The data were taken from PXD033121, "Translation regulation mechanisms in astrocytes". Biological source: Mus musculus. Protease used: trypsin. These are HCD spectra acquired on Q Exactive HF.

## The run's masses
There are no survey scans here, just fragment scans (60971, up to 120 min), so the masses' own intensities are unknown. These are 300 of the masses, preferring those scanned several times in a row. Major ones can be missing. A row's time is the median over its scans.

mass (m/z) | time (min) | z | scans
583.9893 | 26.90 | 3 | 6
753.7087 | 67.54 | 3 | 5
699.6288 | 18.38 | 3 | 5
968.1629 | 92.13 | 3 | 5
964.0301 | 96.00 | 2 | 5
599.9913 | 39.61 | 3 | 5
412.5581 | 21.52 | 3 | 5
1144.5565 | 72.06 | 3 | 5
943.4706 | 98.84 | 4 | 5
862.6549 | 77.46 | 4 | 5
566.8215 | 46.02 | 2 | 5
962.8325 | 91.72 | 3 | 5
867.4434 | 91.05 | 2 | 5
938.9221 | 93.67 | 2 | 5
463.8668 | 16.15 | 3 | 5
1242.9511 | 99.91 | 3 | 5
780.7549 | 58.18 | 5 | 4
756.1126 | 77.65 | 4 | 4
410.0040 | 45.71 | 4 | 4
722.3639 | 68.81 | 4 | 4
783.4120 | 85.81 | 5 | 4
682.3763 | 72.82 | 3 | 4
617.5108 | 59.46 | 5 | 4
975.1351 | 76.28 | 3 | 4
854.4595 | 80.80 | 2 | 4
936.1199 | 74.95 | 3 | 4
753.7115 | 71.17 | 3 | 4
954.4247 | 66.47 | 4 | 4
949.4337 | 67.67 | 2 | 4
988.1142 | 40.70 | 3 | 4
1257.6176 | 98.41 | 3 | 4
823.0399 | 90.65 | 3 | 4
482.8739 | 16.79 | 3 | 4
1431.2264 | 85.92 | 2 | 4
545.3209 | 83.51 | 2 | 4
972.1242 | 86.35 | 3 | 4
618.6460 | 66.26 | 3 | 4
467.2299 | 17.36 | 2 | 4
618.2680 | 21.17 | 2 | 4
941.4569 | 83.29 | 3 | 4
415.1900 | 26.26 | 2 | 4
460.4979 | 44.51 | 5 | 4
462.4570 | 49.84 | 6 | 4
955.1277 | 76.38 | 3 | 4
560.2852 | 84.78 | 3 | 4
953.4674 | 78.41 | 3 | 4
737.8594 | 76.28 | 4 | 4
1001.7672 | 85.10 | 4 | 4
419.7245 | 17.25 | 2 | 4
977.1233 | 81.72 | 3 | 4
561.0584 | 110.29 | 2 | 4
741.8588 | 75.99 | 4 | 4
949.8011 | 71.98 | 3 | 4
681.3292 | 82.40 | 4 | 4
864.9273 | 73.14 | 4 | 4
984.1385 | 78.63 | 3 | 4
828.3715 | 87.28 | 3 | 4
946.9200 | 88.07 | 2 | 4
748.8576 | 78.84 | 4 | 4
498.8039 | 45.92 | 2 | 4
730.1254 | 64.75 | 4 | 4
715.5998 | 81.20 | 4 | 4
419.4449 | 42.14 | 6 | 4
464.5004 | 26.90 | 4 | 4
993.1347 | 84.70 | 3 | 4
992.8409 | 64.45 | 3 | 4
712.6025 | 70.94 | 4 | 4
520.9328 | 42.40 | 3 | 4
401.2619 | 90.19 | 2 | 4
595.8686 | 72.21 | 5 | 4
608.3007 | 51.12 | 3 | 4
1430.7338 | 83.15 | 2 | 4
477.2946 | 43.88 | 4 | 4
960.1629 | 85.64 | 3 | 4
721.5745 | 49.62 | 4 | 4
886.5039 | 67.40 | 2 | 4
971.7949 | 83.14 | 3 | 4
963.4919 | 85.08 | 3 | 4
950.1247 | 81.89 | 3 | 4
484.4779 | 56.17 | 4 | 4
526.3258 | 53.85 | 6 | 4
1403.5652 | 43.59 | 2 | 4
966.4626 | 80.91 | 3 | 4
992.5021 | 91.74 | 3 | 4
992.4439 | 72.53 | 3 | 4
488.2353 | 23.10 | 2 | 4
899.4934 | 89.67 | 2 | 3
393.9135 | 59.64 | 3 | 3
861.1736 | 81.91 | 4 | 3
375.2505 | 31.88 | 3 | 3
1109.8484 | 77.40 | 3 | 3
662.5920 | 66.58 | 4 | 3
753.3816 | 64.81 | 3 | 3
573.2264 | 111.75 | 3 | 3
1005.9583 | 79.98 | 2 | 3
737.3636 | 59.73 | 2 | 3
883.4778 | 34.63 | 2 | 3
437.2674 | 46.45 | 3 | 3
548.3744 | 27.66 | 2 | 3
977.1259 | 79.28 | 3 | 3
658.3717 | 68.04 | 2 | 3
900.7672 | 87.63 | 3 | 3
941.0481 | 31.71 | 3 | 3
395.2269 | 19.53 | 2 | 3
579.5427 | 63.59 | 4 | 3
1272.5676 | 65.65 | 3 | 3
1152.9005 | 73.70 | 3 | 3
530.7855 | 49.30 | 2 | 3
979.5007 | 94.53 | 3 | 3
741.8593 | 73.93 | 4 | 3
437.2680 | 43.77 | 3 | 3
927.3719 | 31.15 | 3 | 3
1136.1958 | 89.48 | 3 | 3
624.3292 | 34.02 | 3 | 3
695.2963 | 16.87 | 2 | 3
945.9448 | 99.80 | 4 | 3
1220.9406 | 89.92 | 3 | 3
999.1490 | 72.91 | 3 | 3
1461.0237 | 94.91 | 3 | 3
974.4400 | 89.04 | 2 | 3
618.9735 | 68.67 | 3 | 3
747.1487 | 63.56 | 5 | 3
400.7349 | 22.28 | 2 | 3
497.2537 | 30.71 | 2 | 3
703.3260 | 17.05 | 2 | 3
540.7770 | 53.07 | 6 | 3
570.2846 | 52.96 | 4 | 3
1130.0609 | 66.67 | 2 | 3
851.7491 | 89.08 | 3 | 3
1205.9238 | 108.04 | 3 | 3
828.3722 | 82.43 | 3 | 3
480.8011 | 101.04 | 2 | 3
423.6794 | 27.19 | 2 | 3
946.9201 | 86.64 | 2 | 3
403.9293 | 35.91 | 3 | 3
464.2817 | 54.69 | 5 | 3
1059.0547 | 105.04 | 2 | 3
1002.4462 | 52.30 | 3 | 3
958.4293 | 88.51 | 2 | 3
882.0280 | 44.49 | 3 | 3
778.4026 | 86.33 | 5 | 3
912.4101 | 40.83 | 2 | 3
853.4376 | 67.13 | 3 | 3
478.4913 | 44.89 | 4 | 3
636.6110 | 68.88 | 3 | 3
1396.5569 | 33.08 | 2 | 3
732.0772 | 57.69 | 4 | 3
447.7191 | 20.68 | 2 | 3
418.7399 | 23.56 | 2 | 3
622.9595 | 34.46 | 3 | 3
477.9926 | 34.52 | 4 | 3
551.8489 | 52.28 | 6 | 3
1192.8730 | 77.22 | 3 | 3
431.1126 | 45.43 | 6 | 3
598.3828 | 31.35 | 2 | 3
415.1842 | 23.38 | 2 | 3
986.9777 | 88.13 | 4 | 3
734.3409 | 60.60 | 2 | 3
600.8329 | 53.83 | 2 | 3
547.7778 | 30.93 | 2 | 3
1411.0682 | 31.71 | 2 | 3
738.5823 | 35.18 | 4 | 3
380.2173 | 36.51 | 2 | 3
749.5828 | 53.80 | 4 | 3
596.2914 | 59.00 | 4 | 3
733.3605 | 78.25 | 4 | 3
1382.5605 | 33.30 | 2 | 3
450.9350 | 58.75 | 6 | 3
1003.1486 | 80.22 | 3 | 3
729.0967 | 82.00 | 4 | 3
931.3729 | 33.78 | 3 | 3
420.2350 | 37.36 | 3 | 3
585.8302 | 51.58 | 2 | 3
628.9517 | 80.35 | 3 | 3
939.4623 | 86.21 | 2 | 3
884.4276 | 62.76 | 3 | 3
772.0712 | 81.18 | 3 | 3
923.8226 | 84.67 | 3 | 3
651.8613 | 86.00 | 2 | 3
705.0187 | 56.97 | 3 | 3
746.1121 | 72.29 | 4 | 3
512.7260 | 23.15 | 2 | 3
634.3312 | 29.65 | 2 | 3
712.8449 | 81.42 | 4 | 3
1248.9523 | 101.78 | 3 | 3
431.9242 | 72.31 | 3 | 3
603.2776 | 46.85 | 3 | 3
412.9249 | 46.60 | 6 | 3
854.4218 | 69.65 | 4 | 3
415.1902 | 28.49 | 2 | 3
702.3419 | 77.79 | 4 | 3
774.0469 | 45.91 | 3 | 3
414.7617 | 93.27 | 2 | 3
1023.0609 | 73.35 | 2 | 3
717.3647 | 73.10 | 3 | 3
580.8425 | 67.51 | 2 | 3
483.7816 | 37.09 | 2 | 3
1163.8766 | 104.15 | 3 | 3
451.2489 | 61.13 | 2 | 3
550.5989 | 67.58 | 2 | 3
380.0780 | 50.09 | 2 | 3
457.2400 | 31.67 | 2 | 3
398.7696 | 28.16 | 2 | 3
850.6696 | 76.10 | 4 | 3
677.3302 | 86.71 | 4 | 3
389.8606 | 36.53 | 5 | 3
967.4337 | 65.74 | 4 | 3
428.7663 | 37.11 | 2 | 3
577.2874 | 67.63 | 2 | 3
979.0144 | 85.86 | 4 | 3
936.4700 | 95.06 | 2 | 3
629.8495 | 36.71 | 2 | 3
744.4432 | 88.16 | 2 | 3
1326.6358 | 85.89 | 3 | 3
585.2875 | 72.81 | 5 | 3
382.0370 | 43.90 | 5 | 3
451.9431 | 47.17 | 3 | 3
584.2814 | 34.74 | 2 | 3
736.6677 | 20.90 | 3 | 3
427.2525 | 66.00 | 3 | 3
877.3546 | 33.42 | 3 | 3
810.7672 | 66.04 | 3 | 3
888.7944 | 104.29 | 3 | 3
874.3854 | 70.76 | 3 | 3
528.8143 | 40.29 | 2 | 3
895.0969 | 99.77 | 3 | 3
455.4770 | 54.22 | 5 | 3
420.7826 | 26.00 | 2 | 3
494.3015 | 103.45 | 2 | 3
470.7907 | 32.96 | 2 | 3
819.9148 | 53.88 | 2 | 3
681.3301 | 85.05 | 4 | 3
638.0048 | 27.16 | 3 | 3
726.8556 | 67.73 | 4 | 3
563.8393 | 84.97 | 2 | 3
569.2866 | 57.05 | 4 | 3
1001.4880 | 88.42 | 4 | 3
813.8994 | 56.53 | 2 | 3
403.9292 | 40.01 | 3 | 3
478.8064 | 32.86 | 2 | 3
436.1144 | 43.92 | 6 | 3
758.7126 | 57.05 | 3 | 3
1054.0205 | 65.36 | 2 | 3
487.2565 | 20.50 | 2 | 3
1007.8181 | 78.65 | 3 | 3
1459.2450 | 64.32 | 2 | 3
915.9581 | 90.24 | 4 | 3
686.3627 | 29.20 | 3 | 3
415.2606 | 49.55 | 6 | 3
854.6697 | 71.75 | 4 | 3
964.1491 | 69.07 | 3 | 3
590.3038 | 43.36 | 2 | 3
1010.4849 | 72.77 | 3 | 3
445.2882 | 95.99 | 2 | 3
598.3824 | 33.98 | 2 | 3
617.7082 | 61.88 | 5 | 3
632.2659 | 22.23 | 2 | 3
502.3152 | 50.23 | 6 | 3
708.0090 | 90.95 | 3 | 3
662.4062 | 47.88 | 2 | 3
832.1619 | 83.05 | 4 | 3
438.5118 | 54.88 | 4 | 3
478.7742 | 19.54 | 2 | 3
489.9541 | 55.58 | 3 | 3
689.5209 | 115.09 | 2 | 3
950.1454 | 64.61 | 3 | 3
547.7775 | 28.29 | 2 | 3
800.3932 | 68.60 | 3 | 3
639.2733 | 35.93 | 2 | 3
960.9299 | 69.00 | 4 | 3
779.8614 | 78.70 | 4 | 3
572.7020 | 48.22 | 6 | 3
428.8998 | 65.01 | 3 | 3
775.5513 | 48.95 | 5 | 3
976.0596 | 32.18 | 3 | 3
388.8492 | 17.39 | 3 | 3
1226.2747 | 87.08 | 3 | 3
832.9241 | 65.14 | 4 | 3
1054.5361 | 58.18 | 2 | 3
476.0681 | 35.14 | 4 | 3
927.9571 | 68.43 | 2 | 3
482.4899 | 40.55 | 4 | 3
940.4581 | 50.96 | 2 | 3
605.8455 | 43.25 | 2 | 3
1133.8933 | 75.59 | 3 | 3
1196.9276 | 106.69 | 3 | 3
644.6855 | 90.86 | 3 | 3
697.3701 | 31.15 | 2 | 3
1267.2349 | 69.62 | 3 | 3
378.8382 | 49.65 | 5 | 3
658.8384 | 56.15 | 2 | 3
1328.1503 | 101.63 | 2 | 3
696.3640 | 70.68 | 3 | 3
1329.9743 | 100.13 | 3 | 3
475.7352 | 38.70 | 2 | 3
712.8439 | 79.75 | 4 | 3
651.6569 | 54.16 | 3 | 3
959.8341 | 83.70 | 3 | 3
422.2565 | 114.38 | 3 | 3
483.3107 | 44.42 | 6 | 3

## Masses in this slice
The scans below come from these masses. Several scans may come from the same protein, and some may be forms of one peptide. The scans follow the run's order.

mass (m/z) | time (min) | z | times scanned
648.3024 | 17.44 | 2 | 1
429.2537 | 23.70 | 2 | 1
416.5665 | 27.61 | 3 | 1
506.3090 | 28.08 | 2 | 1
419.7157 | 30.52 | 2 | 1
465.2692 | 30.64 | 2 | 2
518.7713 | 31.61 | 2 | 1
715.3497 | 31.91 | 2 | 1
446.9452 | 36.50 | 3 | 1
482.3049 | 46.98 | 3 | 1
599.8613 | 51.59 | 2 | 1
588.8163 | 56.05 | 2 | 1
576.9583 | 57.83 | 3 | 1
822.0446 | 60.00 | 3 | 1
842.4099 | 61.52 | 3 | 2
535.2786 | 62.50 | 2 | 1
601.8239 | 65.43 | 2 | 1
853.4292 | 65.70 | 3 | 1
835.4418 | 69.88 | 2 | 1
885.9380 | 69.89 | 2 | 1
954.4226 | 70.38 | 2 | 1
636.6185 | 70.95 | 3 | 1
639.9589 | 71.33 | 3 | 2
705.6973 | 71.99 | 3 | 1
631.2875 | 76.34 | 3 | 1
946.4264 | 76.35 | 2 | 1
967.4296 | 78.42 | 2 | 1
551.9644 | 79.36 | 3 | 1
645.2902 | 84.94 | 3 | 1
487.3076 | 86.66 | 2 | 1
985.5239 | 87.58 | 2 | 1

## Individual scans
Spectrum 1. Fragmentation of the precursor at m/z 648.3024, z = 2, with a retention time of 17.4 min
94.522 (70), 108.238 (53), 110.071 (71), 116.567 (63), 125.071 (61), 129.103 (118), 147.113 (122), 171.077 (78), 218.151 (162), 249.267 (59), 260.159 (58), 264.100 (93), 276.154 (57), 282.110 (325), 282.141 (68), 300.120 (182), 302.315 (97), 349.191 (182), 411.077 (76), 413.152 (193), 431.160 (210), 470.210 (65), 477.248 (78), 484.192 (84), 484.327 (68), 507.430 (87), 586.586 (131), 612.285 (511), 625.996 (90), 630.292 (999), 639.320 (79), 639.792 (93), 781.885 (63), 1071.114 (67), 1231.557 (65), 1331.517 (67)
Proposed sequence: none found

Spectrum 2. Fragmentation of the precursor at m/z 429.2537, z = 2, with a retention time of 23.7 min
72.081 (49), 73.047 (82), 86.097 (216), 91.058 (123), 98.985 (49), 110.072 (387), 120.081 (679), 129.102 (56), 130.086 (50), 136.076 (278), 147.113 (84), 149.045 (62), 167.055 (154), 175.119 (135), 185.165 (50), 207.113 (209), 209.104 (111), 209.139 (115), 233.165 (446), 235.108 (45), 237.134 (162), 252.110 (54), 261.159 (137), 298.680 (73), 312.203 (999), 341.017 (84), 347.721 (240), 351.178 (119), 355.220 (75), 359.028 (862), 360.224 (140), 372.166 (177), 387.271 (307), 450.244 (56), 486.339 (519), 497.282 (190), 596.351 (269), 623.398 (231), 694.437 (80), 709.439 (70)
Proposed sequence: YAHVVLR, 0.99
Protein: Small ribosomal subunit protein uS13 (Rps18, P62270)
Peak assignments: {"72.081": "imm(V)", "86.097": "imm(L/I)", "110.072": "imm(H)", "136.076": "imm(Y)", "175.119": "y1", "207.113": "a2", "209.104": "int. AH", "209.139": "int. HV-CO", "235.108": "b2", "237.134": "int. HV", "312.203": "y5++", "347.721": "y6++", "372.166": "b3", "387.271": "y3", "486.339": "y4", "623.398": "y5", "694.437": "y6"}

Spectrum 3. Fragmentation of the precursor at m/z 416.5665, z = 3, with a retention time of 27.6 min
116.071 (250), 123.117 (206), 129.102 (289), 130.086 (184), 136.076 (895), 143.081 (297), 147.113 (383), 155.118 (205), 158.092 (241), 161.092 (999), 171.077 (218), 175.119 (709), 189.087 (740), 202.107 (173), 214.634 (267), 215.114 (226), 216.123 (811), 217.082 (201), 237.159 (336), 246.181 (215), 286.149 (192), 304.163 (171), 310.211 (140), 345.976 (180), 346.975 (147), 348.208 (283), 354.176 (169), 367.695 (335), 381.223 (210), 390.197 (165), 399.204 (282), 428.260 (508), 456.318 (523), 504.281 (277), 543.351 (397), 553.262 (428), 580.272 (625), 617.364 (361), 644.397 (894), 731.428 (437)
Proposed sequence: unidentified

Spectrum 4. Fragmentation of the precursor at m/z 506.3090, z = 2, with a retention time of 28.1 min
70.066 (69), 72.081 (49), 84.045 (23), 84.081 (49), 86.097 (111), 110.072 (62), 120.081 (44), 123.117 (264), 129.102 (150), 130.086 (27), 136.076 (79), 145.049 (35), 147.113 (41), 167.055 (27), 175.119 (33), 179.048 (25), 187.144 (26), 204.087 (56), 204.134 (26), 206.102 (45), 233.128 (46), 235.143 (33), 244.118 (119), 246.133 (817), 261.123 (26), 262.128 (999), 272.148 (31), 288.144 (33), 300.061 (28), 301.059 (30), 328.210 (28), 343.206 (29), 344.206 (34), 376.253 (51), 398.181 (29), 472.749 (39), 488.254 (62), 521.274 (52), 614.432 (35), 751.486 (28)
Proposed sequence: [Delta:H(2)C(2)]-YAHVVLRK, 0.30
Protein: Small ribosomal subunit protein uS13 (Rps18, P62270), if the peptide is right
Peak assignments: {"72.081": "imm(V)", "84.081": "imm(K-NH3)", "86.097": "imm(L/I)", "110.072": "imm(H)", "129.102": "y1-H2O", "130.086": "y1-NH3", "136.076": "imm(Y)", "147.113": "y1", "233.128": "a2", "261.123": "b2", "376.253": "y6++", "398.181": "b3", "614.432": "y5", "751.486": "y6"}

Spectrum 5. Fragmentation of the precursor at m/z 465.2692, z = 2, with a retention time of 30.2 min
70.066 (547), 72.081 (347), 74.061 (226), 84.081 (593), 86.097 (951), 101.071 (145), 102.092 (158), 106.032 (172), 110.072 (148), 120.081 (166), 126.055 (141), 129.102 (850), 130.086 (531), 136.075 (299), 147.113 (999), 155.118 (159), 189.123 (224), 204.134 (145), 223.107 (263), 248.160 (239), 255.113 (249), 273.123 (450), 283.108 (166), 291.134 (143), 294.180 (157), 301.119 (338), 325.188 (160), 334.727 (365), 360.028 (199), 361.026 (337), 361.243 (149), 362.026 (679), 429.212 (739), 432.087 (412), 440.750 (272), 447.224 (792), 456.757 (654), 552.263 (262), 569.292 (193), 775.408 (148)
Proposed sequence: KDPEVLTK, 0.90
Protein: Androglobin (Adgb, G3UZ78)
Peak assignments: {"70.066": "imm(P)", "72.081": "imm(V)", "74.061": "imm(T)", "84.081": "imm(K-NH3)", "86.097": "imm(L/I)", "129.102": "y1-H2O", "130.086": "y1-NH3", "147.113": "y1", "248.160": "y2", "361.243": "y3", "456.757": "parent-NH3++", "552.263": "b5-NH3", "569.292": "b5"}

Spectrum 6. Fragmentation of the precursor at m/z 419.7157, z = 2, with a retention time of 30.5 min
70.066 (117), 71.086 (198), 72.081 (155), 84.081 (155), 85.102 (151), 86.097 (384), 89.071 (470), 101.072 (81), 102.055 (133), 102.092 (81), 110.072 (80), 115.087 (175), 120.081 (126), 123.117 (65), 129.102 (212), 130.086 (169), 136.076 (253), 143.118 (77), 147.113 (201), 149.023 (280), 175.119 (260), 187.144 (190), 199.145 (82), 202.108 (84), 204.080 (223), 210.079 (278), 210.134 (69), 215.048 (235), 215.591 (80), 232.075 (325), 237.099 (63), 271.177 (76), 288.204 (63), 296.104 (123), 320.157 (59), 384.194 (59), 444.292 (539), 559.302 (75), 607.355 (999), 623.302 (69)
Proposed sequence: AC[Carbamidomethyl]YGVLR, 0.98
Protein: Small ribosomal subunit protein uS3 (Rps3, P62908)
Peak assignments: {"72.081": "imm(V)", "86.097": "imm(L/I)", "136.076": "imm(Y)", "175.119": "y1", "204.080": "a2", "232.075": "b2", "271.177": "y2-NH3", "288.204": "y2", "384.194": "y6++", "444.292": "y4", "607.355": "y5"}

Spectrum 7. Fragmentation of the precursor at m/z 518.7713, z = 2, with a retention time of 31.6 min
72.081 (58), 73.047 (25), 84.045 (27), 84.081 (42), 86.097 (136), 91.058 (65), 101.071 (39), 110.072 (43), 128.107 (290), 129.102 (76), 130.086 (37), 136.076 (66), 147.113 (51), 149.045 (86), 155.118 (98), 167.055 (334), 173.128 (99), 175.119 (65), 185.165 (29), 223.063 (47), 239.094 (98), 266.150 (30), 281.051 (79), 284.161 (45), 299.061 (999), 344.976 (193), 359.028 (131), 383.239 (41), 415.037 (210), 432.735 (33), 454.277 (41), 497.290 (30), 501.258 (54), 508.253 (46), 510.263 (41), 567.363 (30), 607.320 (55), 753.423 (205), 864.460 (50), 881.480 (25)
Proposed sequence: PTARYC[Carbamidomethyl]IR, 0.20; alternatively [Acetyl]-RAC[Carbamidomethyl]YGVLR, 0.10; alternatively KEATAM[Oxidation]LEK, 0.05
Peak assignments for the leading candidate: {"86.097": "imm(L/I)", "136.076": "imm(Y)", "175.119": "y1", "510.263": "parent-NH3++"}

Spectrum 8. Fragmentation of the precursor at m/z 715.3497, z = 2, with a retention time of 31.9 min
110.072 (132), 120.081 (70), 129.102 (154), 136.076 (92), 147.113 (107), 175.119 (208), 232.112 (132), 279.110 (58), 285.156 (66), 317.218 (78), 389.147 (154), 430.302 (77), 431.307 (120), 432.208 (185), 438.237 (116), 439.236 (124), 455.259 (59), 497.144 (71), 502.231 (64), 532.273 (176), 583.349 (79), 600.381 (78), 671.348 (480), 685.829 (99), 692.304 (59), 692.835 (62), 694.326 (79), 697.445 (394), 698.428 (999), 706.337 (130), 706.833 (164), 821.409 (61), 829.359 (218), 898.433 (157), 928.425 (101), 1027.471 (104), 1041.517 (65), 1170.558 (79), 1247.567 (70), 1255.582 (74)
Proposed sequence: [Delta:H(2)C(2)]-RAGELTEDEVER, 0.35
Protein: Small ribosomal subunit protein uS13 (Rps18, P62270), if the peptide is right
Peak assignments: {"175.119": "y1", "532.273": "y4", "706.833": "parent-NH3++", "898.433": "b8", "1027.471": "b9", "1247.567": "y11", "1255.582": "b11"}

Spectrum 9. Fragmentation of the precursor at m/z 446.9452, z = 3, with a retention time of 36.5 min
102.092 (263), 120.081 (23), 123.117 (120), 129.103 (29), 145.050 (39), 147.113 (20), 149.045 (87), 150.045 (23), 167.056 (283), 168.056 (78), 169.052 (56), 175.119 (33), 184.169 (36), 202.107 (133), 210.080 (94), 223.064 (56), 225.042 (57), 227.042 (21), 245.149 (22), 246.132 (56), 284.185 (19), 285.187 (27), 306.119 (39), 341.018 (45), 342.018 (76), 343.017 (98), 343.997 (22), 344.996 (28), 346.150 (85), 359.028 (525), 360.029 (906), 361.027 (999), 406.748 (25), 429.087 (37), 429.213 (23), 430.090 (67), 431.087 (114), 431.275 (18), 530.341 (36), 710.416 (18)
Proposed sequence: none found

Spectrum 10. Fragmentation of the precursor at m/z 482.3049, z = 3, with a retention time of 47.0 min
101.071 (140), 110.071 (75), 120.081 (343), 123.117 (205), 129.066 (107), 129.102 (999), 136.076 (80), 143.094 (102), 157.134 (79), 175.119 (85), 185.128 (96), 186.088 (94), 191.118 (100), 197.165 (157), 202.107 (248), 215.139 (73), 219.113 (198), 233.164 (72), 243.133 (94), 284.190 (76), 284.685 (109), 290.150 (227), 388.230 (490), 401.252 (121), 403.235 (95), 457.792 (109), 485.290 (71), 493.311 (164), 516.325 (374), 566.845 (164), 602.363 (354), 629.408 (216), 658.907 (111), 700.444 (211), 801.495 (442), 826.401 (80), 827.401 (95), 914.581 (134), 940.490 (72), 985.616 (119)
Proposed sequence: KIAFAITAIKGVGR, 0.99
Protein: Small ribosomal subunit protein uS13 (Rps18, P62270)
Peak assignments: {"120.081": "imm(F)", "157.134": "int. IA-CO", "175.119": "y1", "185.128": "int. IA", "191.118": "int. AF-CO", "215.139": "int. IT", "219.113": "int. AF", "290.150": "int. AFA", "388.230": "y4", "401.252": "y8++", "403.235": "int. IAFA", "457.792": "y9++", "493.311": "y10++", "516.325": "y5", "566.845": "y11++", "602.363": "y12++", "629.408": "y6", "658.907": "y13++", "700.444": "y7", "801.495": "y8", "914.581": "y9", "985.616": "y10"}

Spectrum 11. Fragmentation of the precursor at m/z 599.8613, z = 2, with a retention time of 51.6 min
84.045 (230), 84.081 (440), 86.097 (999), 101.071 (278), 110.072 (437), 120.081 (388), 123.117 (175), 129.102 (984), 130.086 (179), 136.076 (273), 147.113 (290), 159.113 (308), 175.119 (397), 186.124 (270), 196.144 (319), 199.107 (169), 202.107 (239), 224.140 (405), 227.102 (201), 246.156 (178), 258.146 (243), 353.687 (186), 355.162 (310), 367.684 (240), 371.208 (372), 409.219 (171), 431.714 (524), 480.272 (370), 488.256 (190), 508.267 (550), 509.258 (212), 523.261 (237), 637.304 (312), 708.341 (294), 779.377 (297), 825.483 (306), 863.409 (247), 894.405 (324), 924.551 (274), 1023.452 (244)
Proposed sequence: no reliable match

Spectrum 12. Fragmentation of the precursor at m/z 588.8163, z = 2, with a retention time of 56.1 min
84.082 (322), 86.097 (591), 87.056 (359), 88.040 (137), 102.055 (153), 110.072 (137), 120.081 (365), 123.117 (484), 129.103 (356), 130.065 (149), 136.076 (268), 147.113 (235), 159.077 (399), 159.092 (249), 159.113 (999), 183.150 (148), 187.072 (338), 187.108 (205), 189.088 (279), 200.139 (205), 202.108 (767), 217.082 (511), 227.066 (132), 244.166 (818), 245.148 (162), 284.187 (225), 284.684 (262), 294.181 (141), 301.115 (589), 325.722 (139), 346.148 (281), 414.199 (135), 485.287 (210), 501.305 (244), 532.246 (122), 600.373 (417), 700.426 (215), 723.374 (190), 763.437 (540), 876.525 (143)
Proposed sequence: DANLYVSGLPK, 0.99
Protein: ELAV-like protein 2 (Elavl2, Q60899) (or a close relative)
Peak assignments: {"84.082": "imm(K-NH3)", "86.097": "imm(L/I)", "87.056": "imm(N)", "88.040": "a1", "129.103": "y1-H2O", "136.076": "imm(Y)", "147.113": "y1", "159.077": "a2", "187.072": "b2", "244.166": "y2", "301.115": "b3", "414.199": "b4", "501.305": "y5", "600.373": "y6", "763.437": "y7", "876.525": "y8"}

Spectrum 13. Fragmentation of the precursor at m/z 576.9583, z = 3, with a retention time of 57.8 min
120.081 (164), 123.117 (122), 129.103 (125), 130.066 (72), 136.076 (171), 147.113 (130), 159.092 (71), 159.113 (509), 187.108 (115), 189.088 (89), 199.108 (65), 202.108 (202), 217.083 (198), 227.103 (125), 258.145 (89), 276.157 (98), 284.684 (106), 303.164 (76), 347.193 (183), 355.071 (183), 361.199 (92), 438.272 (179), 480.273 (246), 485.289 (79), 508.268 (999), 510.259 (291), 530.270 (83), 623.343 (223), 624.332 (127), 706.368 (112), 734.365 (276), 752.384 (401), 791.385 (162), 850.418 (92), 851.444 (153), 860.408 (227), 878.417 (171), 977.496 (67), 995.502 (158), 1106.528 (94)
Proposed sequence: RFGFPEGSVELYAEK, 0.99
Protein: Small ribosomal subunit protein uS3 (Rps3, P62908)
Peak assignments: {"120.081": "imm(F)", "129.103": "y1-H2O", "136.076": "imm(Y)", "147.113": "y1", "159.113": "int. SV-CO", "187.108": "int. SV", "199.108": "int. PE-CO", "227.103": "int. PE", "258.145": "y2-H2O", "276.157": "y2", "303.164": "b5++", "347.193": "y3", "361.199": "b3", "480.273": "a4", "508.268": "b4", "510.259": "y4", "623.343": "y5", "706.368": "a6", "734.365": "b6", "752.384": "y6", "791.385": "b7", "850.418": "a8", "860.408": "b8-H2O", "878.417": "b8", "995.502": "y9", "1106.528": "b10"}

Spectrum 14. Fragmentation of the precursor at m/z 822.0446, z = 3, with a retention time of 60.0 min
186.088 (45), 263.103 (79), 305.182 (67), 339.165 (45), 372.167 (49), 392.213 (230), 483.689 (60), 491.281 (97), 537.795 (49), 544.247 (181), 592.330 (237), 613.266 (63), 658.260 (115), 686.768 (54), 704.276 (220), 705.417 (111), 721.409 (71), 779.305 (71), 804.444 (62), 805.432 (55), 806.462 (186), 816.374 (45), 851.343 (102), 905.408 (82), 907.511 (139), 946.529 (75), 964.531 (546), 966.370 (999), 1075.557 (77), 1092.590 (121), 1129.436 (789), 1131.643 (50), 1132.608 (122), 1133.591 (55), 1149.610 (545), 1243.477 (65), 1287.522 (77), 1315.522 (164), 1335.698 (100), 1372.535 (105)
Proposed sequence: YTM[Oxidation]GDAPDFDRSQWLNEKFK, 0.60
Protein: Glutathione S-transferase Mu 1 (Gstm1, P10649), if the peptide is right
Peak assignments: {"537.795": "y8-H2O++", "686.768": "b12++", "816.374": "parent-NH3+++", "946.529": "y7-H2O", "964.531": "y7", "1075.557": "y8-NH3", "1092.590": "y8", "1129.436": "b10", "1335.698": "y10", "1372.535": "b12"}

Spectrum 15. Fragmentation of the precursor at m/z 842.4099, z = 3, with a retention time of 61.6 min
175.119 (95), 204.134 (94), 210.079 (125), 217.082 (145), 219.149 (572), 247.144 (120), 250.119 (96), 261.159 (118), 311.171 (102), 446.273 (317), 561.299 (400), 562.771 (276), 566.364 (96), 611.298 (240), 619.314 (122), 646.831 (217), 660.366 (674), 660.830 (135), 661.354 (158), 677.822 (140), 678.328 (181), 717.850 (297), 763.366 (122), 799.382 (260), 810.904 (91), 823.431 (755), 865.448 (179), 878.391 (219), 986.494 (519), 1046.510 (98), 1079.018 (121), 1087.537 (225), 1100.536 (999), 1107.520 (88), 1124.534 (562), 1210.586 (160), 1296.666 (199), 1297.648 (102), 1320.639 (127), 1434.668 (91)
Proposed sequence: FVDGLMIHSGD[Carbamidomethyl]PVNYYVDTAVR, 0.15; alternatively FVD[Carbamidomethyl]GLMIHSGDPVNYYVDTAVR, 0.10; alternatively FVDGLM[Carbamidomethyl]IHSGDPVNYYVDTAVR, 0.05; alternatively FVDGLMIH[Carbamidomethyl]SGDPVNYYVDTAVR, 0.05
Protein: Small ribosomal subunit protein uS3 (Rps3, P62908), if the peptide is right
Peak assignments for the leading candidate: {"175.119": "y1", "217.082": "int. DT", "219.149": "a2", "247.144": "b2", "311.171": "int. PVN", "446.273": "y4", "561.299": "y5", "660.366": "y6", "763.366": "y13++", "823.431": "y7", "986.494": "y8", "1100.536": "y9", "1296.666": "y11"}

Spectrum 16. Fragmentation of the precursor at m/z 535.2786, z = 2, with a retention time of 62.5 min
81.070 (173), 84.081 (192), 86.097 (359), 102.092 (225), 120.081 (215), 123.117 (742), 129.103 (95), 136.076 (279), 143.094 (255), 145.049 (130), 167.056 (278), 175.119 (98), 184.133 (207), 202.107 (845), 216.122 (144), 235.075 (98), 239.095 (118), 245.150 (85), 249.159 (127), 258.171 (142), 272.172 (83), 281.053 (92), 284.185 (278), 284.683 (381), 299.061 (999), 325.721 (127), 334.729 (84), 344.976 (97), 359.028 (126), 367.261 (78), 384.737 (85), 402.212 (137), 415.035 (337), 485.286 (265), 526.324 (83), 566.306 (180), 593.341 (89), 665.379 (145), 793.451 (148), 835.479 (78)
Proposed sequence: M[Oxidation]SGLVFFPR, 0.99
Protein: Nuclease EXOG, mitochondrial (Exog, Q8C163)
Peak assignments: {"86.097": "imm(L/I)", "120.081": "imm(F)", "175.119": "y1", "235.075": "b2", "272.172": "y2", "402.212": "y3-NH3", "566.306": "y4", "665.379": "y5", "835.479": "y7"}

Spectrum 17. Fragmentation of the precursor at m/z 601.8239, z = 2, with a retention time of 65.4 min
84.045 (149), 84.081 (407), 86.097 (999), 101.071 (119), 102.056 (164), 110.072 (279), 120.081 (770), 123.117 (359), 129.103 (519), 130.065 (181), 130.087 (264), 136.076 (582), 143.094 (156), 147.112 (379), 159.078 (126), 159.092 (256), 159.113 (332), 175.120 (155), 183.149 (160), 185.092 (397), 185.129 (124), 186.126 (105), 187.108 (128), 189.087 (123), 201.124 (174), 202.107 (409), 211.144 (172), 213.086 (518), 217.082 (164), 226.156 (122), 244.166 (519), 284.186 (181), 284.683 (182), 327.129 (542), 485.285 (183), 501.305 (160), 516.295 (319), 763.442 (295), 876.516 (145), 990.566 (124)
Compared with scan 12, this peptide measures about 26.02 Da heavier. The peaks in common include scan 12's y1, y2, y5, y7 and y8. Moved by the same mass: scan 12's b2 to 213.086, b3 to 327.129.
Proposed sequence: [Delta:H(2)C(2)]-DANLYVSGLPK, 0.85
Protein: ELAV-like protein 2 (Elavl2, Q60899) (or a close relative)
Peak assignments: {"84.081": "imm(K-NH3)", "86.097": "imm(L/I)", "129.103": "y1-H2O", "130.087": "y1-NH3", "136.076": "imm(Y)", "147.112": "y1", "159.113": "int. VS-CO", "183.149": "int. LP-CO", "185.092": "a2", "187.108": "int. VS", "211.144": "int. LP", "213.086": "b2", "226.156": "y2-H2O", "244.166": "y2", "327.129": "b3", "501.305": "y5", "763.442": "y7", "876.516": "y8", "990.566": "y9"}

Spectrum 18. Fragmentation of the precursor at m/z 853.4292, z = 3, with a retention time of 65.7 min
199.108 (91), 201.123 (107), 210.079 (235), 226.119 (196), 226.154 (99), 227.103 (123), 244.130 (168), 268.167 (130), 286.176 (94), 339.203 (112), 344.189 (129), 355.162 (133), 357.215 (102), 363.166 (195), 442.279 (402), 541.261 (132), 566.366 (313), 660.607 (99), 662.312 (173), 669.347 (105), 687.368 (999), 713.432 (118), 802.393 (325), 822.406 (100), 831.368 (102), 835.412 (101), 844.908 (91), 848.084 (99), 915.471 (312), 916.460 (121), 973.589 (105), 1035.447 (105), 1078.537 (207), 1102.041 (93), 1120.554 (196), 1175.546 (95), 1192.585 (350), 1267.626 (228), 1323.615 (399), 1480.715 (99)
Proposed sequence: DKITGQSLGYGFVNYIDPKDAEK, 0.90
Protein: ELAV-like protein 2 (Elavl2, Q60899) (or a close relative)
Peak assignments: {"201.123": "int. SL", "226.119": "b2-H2O", "226.154": "int. PK", "227.103": "b2-NH3", "244.130": "b2", "339.203": "b3-H2O", "344.189": "y6++", "357.215": "b3", "541.261": "int. PKDAE", "669.347": "y6-H2O", "687.368": "y6", "802.393": "y7", "822.406": "b15++", "915.471": "y8", "1078.537": "y9", "1120.554": "b11", "1175.546": "y10-NH3", "1192.585": "y10", "1267.626": "b12", "1480.715": "b14"}

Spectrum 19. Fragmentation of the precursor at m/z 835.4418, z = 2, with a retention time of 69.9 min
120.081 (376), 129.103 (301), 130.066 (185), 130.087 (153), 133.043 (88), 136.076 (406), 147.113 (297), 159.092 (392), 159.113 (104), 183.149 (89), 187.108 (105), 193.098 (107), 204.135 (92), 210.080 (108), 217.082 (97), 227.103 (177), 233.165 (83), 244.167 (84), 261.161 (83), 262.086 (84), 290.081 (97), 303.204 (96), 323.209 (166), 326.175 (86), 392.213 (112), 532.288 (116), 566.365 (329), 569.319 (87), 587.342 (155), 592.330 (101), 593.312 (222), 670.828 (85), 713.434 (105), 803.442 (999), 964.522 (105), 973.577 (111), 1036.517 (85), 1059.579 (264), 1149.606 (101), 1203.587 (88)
Proposed sequence: FRLDNLLNM[Oxidation]AYGVK, 0.60
Protein: ELAV-like protein 2 (Elavl2, Q60899) (or a close relative), if the peptide is right
Peak assignments: {"120.081": "imm(F)", "129.103": "y1-H2O", "130.087": "y1-NH3", "136.076": "imm(Y)", "147.113": "y1", "303.204": "y3", "532.288": "b4", "803.442": "parent-CH4SO++"}

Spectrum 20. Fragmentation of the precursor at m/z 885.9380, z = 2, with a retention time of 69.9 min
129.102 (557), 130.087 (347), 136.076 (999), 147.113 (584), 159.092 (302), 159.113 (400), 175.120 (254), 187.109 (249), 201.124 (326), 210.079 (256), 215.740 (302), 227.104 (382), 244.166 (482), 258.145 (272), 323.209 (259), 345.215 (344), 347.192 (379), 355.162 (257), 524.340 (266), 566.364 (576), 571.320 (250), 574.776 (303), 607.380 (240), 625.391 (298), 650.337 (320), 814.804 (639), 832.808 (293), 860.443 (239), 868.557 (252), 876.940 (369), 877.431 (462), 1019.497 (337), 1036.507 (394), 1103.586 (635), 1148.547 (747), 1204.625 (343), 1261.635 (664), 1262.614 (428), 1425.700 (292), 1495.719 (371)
Proposed sequence: [Acetyl]-RFGFPEGSVELYAEK, 0.45
Protein: Small ribosomal subunit protein uS3 (Rps3, P62908), if the peptide is right
Peak assignments: {"129.102": "y1-H2O", "130.087": "y1-NH3", "136.076": "imm(Y)", "147.113": "y1", "258.145": "y2-H2O", "347.192": "y3", "574.776": "b10++", "876.940": "parent-H2O++", "877.431": "parent-NH3++", "1019.497": "b9", "1148.547": "b10", "1261.635": "b11", "1425.700": "y13", "1495.719": "b13"}

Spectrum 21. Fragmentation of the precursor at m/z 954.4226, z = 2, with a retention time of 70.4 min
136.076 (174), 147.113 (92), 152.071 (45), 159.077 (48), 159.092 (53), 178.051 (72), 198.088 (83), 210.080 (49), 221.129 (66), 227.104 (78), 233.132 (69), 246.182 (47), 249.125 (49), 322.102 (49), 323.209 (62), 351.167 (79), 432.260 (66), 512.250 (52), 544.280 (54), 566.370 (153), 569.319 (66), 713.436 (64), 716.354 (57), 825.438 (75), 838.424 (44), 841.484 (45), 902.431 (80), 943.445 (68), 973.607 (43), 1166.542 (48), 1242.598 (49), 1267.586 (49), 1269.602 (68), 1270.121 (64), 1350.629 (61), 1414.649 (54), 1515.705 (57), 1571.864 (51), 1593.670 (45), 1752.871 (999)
Proposed sequence: ASGYTFTDYWM[Oxidation]HWVK, 0.98
Protein: Anti-CD30 moab Ki-4 scFv (A2IXM7)
Peak assignments: {"136.076": "imm(Y)", "147.113": "y1", "159.077": "b2", "159.092": "imm(W)", "198.088": "b3-H2O", "246.182": "y2", "432.260": "y3", "569.319": "y4", "716.354": "y5", "902.431": "y6"}

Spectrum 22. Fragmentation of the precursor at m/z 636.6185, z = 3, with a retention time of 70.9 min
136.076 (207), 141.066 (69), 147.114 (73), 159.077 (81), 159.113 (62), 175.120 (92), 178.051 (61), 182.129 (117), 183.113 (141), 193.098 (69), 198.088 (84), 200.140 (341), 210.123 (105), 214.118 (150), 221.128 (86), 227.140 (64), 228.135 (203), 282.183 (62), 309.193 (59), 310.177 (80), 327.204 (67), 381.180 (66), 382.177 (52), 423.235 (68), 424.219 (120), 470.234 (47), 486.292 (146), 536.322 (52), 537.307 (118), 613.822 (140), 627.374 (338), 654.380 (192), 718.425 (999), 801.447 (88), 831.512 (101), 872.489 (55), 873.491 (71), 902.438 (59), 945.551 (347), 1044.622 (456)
Same neutral mass as scan 21, in a different charge state. Recurring here: that scan's b2, y1 and y6.
Proposed sequence: ASGYTFTDYWM[Oxidation]HWVK, 0.60
Protein: Anti-CD30 moab Ki-4 scFv (A2IXM7), if the peptide is right
Peak assignments: {"136.076": "imm(Y)", "141.066": "b2-H2O", "147.114": "y1", "159.077": "b2", "198.088": "b3-H2O", "902.438": "y6"}

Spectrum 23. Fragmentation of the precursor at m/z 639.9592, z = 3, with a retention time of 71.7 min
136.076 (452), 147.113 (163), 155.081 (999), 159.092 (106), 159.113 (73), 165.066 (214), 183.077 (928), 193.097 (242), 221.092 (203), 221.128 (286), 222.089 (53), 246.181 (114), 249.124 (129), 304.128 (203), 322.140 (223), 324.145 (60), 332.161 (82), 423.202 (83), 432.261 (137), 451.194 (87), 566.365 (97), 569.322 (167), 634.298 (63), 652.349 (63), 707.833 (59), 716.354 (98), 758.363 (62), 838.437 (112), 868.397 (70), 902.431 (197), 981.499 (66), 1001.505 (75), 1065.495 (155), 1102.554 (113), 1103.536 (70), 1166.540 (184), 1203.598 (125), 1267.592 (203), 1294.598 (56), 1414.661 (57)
Proposed sequence: [Delta:H(2)C(2)]-ASGYTFTDYWMHWVK, 0.30
Protein: Anti-CD30 moab Ki-4 scFv (A2IXM7), if the peptide is right
Peak assignments: {"136.076": "imm(Y)", "147.113": "y1", "159.092": "imm(W)", "246.181": "y2", "432.261": "y3", "569.322": "y4"}

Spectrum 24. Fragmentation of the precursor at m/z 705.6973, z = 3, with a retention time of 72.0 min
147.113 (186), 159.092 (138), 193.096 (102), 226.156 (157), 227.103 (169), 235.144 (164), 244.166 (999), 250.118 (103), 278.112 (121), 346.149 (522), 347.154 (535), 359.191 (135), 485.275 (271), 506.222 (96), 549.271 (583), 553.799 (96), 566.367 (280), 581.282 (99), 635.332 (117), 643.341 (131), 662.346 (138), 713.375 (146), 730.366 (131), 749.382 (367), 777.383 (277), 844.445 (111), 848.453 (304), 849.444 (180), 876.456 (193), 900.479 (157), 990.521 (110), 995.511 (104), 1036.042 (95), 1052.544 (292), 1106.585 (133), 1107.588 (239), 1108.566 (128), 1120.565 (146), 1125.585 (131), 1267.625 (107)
Compared with scan 18, the neutral mass is about 443.20 Da lighter. Recurring here: scan 18's b11 and b12. Moved by the same mass: that scan's y6 to 244.166 (y2 here), y7 to 359.191 (y3 here), y9 to 635.332 (y5 here), y10 to 749.382 (y6 here).
Proposed sequence: DKITGQSLGYGFVNYIDPK, 0.99
Protein: ELAV-like protein 2 (Elavl2, Q60899) (or a close relative)
Peak assignments: {"147.113": "y1", "226.156": "y2-H2O", "227.103": "b2-NH3", "244.166": "y2", "278.112": "int. GYG", "359.191": "y3", "506.222": "int. NYID", "635.332": "y5", "643.341": "b6", "730.366": "b7", "749.382": "y6", "848.453": "y7", "900.479": "b9", "995.511": "y8", "1052.544": "y9", "1120.565": "b11", "1267.625": "b12"}

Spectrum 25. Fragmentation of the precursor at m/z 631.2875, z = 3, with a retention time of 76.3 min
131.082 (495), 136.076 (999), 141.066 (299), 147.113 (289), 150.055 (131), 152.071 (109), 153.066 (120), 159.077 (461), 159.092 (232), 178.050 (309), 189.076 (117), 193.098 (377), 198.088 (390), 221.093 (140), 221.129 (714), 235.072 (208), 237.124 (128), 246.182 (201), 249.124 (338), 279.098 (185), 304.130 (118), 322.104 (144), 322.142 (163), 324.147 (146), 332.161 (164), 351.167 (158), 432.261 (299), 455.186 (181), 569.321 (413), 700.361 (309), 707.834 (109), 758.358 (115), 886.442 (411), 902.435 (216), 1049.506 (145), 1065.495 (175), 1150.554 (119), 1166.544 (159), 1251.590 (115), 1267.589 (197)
Relative to scan 21, the neutral mass is about 15.99 Da lighter. The peaks in common include scan 21's b2, y1, y2, y3 and y4. Shifted by that mass: scan 21's y5 to 700.361, y6 to 886.442.
Proposed sequence: ASGYTFTDYWMHWVK, 0.98
Protein: Anti-CD30 moab Ki-4 scFv (A2IXM7)
Peak assignments: {"131.082": "a2", "136.076": "imm(Y)", "141.066": "b2-H2O", "147.113": "y1", "159.077": "b2", "159.092": "imm(W)", "193.098": "int. GY-CO", "198.088": "b3-H2O", "221.093": "int. GY", "221.129": "int. TF-CO", "246.182": "y2", "249.124": "int. TF", "279.098": "int. DY", "304.130": "int. GYT-H2O", "322.142": "int. GYT", "324.147": "int. HW", "432.261": "y3", "455.186": "int. WMH", "569.321": "y4", "700.361": "y5", "886.442": "y6", "1049.506": "y7"}

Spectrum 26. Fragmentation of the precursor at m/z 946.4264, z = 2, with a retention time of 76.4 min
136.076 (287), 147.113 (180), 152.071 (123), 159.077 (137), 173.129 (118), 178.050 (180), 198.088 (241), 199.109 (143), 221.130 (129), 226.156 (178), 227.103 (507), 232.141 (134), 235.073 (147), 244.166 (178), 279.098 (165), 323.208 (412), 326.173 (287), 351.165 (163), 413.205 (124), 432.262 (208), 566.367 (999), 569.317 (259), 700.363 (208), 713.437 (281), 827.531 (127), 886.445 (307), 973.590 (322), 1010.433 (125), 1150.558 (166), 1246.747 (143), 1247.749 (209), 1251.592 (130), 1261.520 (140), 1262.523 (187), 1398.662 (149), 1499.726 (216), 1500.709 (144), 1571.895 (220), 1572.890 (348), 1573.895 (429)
Same neutral mass as scan 25, in a different charge state and at about the same time. Recurring here: that scan's b2, y1, y3, y4, y5 and y6.
Proposed sequence: ASGYTFTDYWMHWVK, 0.90
Protein: Anti-CD30 moab Ki-4 scFv (A2IXM7)
Peak assignments: {"136.076": "imm(Y)", "147.113": "y1", "159.077": "b2", "198.088": "b3-H2O", "432.262": "y3", "569.317": "y4", "700.363": "y5", "886.445": "y6"}

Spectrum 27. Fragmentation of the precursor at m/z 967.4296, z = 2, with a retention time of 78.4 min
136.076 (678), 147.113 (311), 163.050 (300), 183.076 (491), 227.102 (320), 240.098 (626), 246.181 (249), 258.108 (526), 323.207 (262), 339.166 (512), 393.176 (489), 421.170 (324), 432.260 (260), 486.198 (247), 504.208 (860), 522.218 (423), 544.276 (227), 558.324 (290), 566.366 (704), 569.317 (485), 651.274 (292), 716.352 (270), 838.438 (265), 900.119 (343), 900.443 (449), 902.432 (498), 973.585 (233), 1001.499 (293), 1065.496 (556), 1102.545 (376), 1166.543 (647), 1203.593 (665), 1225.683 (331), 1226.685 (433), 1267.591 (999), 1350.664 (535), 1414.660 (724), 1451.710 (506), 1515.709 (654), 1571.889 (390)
Compared with scan 25, the neutral mass is about 42.00 Da heavier. Recurring here: that scan's y1, y2, y3 and y4.
Proposed sequence: [Acetyl]-ASGYTFTDYWMHWVK, 0.90
Protein: Anti-CD30 moab Ki-4 scFv (A2IXM7)
Peak assignments: {"136.076": "imm(Y)", "147.113": "y1", "183.076": "b2-H2O", "240.098": "b3-H2O", "246.181": "y2", "258.108": "b3", "393.176": "a4", "421.170": "b4", "432.260": "y3", "504.208": "b5-H2O", "522.218": "b5", "569.317": "y4", "651.274": "b6-H2O"}

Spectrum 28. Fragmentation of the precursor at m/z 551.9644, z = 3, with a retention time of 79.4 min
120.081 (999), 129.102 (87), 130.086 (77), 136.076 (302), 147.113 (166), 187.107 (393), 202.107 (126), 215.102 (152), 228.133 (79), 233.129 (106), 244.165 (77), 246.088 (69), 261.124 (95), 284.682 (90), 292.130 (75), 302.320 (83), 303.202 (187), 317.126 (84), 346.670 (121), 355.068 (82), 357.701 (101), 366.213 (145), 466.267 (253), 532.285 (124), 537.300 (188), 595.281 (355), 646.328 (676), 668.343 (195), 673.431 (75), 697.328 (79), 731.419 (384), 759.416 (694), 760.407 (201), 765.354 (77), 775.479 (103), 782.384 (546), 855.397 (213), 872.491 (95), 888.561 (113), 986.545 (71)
Proposed sequence: FRLDNLLNMAYGVK, 0.99
Protein: ELAV-like protein 2 (Elavl2, Q60899) (or a close relative)
Peak assignments: {"120.081": "imm(F)", "129.102": "y1-H2O", "130.086": "y1-NH3", "136.076": "imm(Y)", "147.113": "y1", "228.133": "int. NL", "246.088": "int. NM", "292.130": "int. AYG", "303.202": "y3", "317.126": "int. NMA", "466.267": "y4", "532.285": "b4", "537.300": "y5", "646.328": "b5", "668.343": "y6", "731.419": "a6", "759.416": "b6", "765.354": "y7-NH3", "782.384": "y7", "872.491": "b7", "986.545": "b8"}

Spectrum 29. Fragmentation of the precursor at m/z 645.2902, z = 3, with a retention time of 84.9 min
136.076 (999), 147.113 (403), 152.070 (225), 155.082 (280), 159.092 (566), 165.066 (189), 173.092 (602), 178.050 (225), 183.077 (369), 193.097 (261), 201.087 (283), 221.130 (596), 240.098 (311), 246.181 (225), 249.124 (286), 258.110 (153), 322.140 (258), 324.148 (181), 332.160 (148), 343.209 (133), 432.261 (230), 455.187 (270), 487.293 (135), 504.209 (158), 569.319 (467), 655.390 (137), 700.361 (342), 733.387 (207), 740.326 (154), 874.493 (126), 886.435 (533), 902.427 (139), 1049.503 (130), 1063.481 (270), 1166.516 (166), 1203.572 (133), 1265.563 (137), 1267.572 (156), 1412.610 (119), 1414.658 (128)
Same neutral mass as scan 27, at another charge, but 7 min later. Recurring here: that scan's b3, y1, y2, y3 and y4.
Proposed sequence: [Acetyl]-ASGYTFTDYWMHWVK, 0.90
Protein: Anti-CD30 moab Ki-4 scFv (A2IXM7)
Peak assignments: {"136.076": "imm(Y)", "147.113": "y1", "159.092": "imm(W)", "173.092": "a2", "183.077": "b2-H2O", "201.087": "b2", "221.130": "int. TF-CO", "240.098": "b3-H2O", "246.181": "y2", "249.124": "int. TF", "258.110": "b3", "322.140": "int. GYT", "324.148": "int. HW", "432.261": "y3", "455.187": "int. WMH", "504.209": "b5-H2O", "569.319": "y4", "700.361": "y5", "886.435": "y6", "1049.503": "y7", "1265.563": "y9"}

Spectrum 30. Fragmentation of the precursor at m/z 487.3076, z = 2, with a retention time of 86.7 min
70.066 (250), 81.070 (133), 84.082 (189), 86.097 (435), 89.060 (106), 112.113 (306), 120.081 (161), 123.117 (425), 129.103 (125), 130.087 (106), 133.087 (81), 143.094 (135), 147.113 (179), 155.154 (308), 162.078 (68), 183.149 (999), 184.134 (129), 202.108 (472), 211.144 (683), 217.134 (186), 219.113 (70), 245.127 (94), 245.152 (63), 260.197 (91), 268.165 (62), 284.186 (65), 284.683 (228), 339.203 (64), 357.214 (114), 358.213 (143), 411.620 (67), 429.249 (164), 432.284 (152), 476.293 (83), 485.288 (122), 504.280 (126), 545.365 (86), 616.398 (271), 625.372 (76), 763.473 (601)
Proposed sequence: [Delta:H(2)C(2)]-IAFAITAIK, 0.90
Protein: Small ribosomal subunit protein uS13 (Rps18, P62270)
Peak assignments: {"84.082": "imm(K-NH3)", "86.097": "imm(L/I)", "112.113": "a1", "120.081": "imm(F)", "129.103": "y1-H2O", "130.087": "y1-NH3", "147.113": "y1", "183.149": "a2", "211.144": "b2", "219.113": "int. AF", "260.197": "y2", "357.214": "int. AITA", "358.213": "b3", "429.249": "b4", "432.284": "y4", "545.365": "y5", "616.398": "y6", "625.372": "b6-H2O", "763.473": "y7"}

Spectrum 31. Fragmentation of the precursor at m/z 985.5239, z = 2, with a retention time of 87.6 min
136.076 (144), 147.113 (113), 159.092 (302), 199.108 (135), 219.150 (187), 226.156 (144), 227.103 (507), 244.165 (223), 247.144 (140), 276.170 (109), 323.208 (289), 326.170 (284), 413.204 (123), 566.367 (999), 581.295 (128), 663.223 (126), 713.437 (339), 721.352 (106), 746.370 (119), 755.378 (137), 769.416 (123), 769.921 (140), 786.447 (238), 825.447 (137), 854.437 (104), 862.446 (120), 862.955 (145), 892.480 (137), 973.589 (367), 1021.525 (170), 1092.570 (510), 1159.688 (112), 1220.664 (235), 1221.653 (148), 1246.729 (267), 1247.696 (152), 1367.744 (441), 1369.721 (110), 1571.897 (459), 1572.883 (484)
Proposed sequence: FVADGIFKAELNEFLTR, 0.99
Protein: Small ribosomal subunit protein uS3 (Rps3, P62908)
Peak assignments: {"219.150": "a2", "247.144": "b2", "276.170": "y2", "769.416": "y13++", "769.921": "y13++ M+1", "862.446": "y15++", "862.955": "y15++ M+1", "892.480": "y7", "1021.525": "y8", "1092.570": "y9", "1220.664": "y10", "1367.744": "y11"}

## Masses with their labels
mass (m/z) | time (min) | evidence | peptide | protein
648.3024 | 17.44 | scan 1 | unlabelled | -
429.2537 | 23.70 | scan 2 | YAHVVLR | Rps18
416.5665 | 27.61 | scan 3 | unlabelled | -
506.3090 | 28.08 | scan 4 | [Delta:H(2)C(2)]-YAHVVLRK (only a guess) | Rps18, if the peptide is right
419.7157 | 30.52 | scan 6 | AC[Carbamidomethyl]YGVLR | Rps3
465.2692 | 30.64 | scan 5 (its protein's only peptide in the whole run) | KDPEVLTK | Adgb (rests on one peptide)
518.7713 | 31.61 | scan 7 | PTARYC[Carbamidomethyl]IR (only a guess) | -
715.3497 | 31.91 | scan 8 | [Delta:H(2)C(2)]-RAGELTEDEVER (only a guess) | Rps18, if the peptide is right
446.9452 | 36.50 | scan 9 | unlabelled | -
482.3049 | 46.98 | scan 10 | KIAFAITAIKGVGR | Rps18
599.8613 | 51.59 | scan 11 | unlabelled | -
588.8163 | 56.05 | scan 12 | DANLYVSGLPK | Elavl2 (or a close relative)
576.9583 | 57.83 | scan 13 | RFGFPEGSVELYAEK | Rps3
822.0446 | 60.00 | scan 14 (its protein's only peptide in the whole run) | YTM[Oxidation]GDAPDFDRSQWLNEKFK (uncertain) | Gstm1, if the peptide is right (rests on one peptide)
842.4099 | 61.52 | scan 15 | FVDGLMIHSGD[Carbamidomethyl]PVNYYVDTAVR (only a guess) | Rps3, if the peptide is right
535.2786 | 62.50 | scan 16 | M[Oxidation]SGLVFFPR | Exog
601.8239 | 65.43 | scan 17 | [Delta:H(2)C(2)]-DANLYVSGLPK | Elavl2 (or a close relative)
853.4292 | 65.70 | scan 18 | DKITGQSLGYGFVNYIDPKDAEK | Elavl2 (or a close relative)
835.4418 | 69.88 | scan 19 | FRLDNLLNM[Oxidation]AYGVK (uncertain) | Elavl2 (or a close relative), if the peptide is right
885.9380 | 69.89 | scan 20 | [Acetyl]-RFGFPEGSVELYAEK (only a guess) | Rps3, if the peptide is right
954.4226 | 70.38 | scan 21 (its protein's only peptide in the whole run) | ASGYTFTDYWM[Oxidation]HWVK | Anti-CD30 moab Ki-4 scFv (A2IXM7) (rests on one peptide)
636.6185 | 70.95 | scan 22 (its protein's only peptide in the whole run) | ASGYTFTDYWM[Oxidation]HWVK (uncertain) | Anti-CD30 moab Ki-4 scFv (A2IXM7), if the peptide is right (rests on one peptide)
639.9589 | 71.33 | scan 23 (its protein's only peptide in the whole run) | [Delta:H(2)C(2)]-ASGYTFTDYWMHWVK (only a guess) | Anti-CD30 moab Ki-4 scFv (A2IXM7), if the peptide is right (rests on one peptide)
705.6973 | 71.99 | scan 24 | DKITGQSLGYGFVNYIDPK | Elavl2 (or a close relative)
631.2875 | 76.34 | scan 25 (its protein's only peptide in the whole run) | ASGYTFTDYWMHWVK | Anti-CD30 moab Ki-4 scFv (A2IXM7) (rests on one peptide)
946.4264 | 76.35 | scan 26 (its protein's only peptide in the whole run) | ASGYTFTDYWMHWVK | Anti-CD30 moab Ki-4 scFv (A2IXM7) (rests on one peptide)
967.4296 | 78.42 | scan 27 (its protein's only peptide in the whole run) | [Acetyl]-ASGYTFTDYWMHWVK | Anti-CD30 moab Ki-4 scFv (A2IXM7) (rests on one peptide)
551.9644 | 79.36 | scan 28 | FRLDNLLNMAYGVK | Elavl2 (or a close relative)
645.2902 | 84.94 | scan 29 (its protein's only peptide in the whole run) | [Acetyl]-ASGYTFTDYWMHWVK | Anti-CD30 moab Ki-4 scFv (A2IXM7) (rests on one peptide)
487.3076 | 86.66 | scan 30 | [Delta:H(2)C(2)]-IAFAITAIK | Rps18
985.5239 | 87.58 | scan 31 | FVADGIFKAELNEFLTR | Rps3

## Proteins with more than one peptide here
- Scans 2, 10 and 30: 3 peptides of Small ribosomal subunit protein uS13 (Rps18, P62270). These scans cover residues 25-38 and 40-46 of its 152 residues. Scans 4 and 8 may belong here too.
- Scans 6, 13 and 31: 3 peptides of Small ribosomal subunit protein uS3 (Rps3, P62908). These scans cover residues 11-27, 76-90 and 118-124 of its 243 residues. Scans 15 and 20 may belong here too.
- Scans 12, 17, 18, 24 and 28: 4 peptides of ELAV-like protein 2 (Elavl2, Q60899). These scans cover residues 73-95, 124-134 and 237-250 of its 360 residues. Each could also come from a close relative. Scan 19 may belong here too.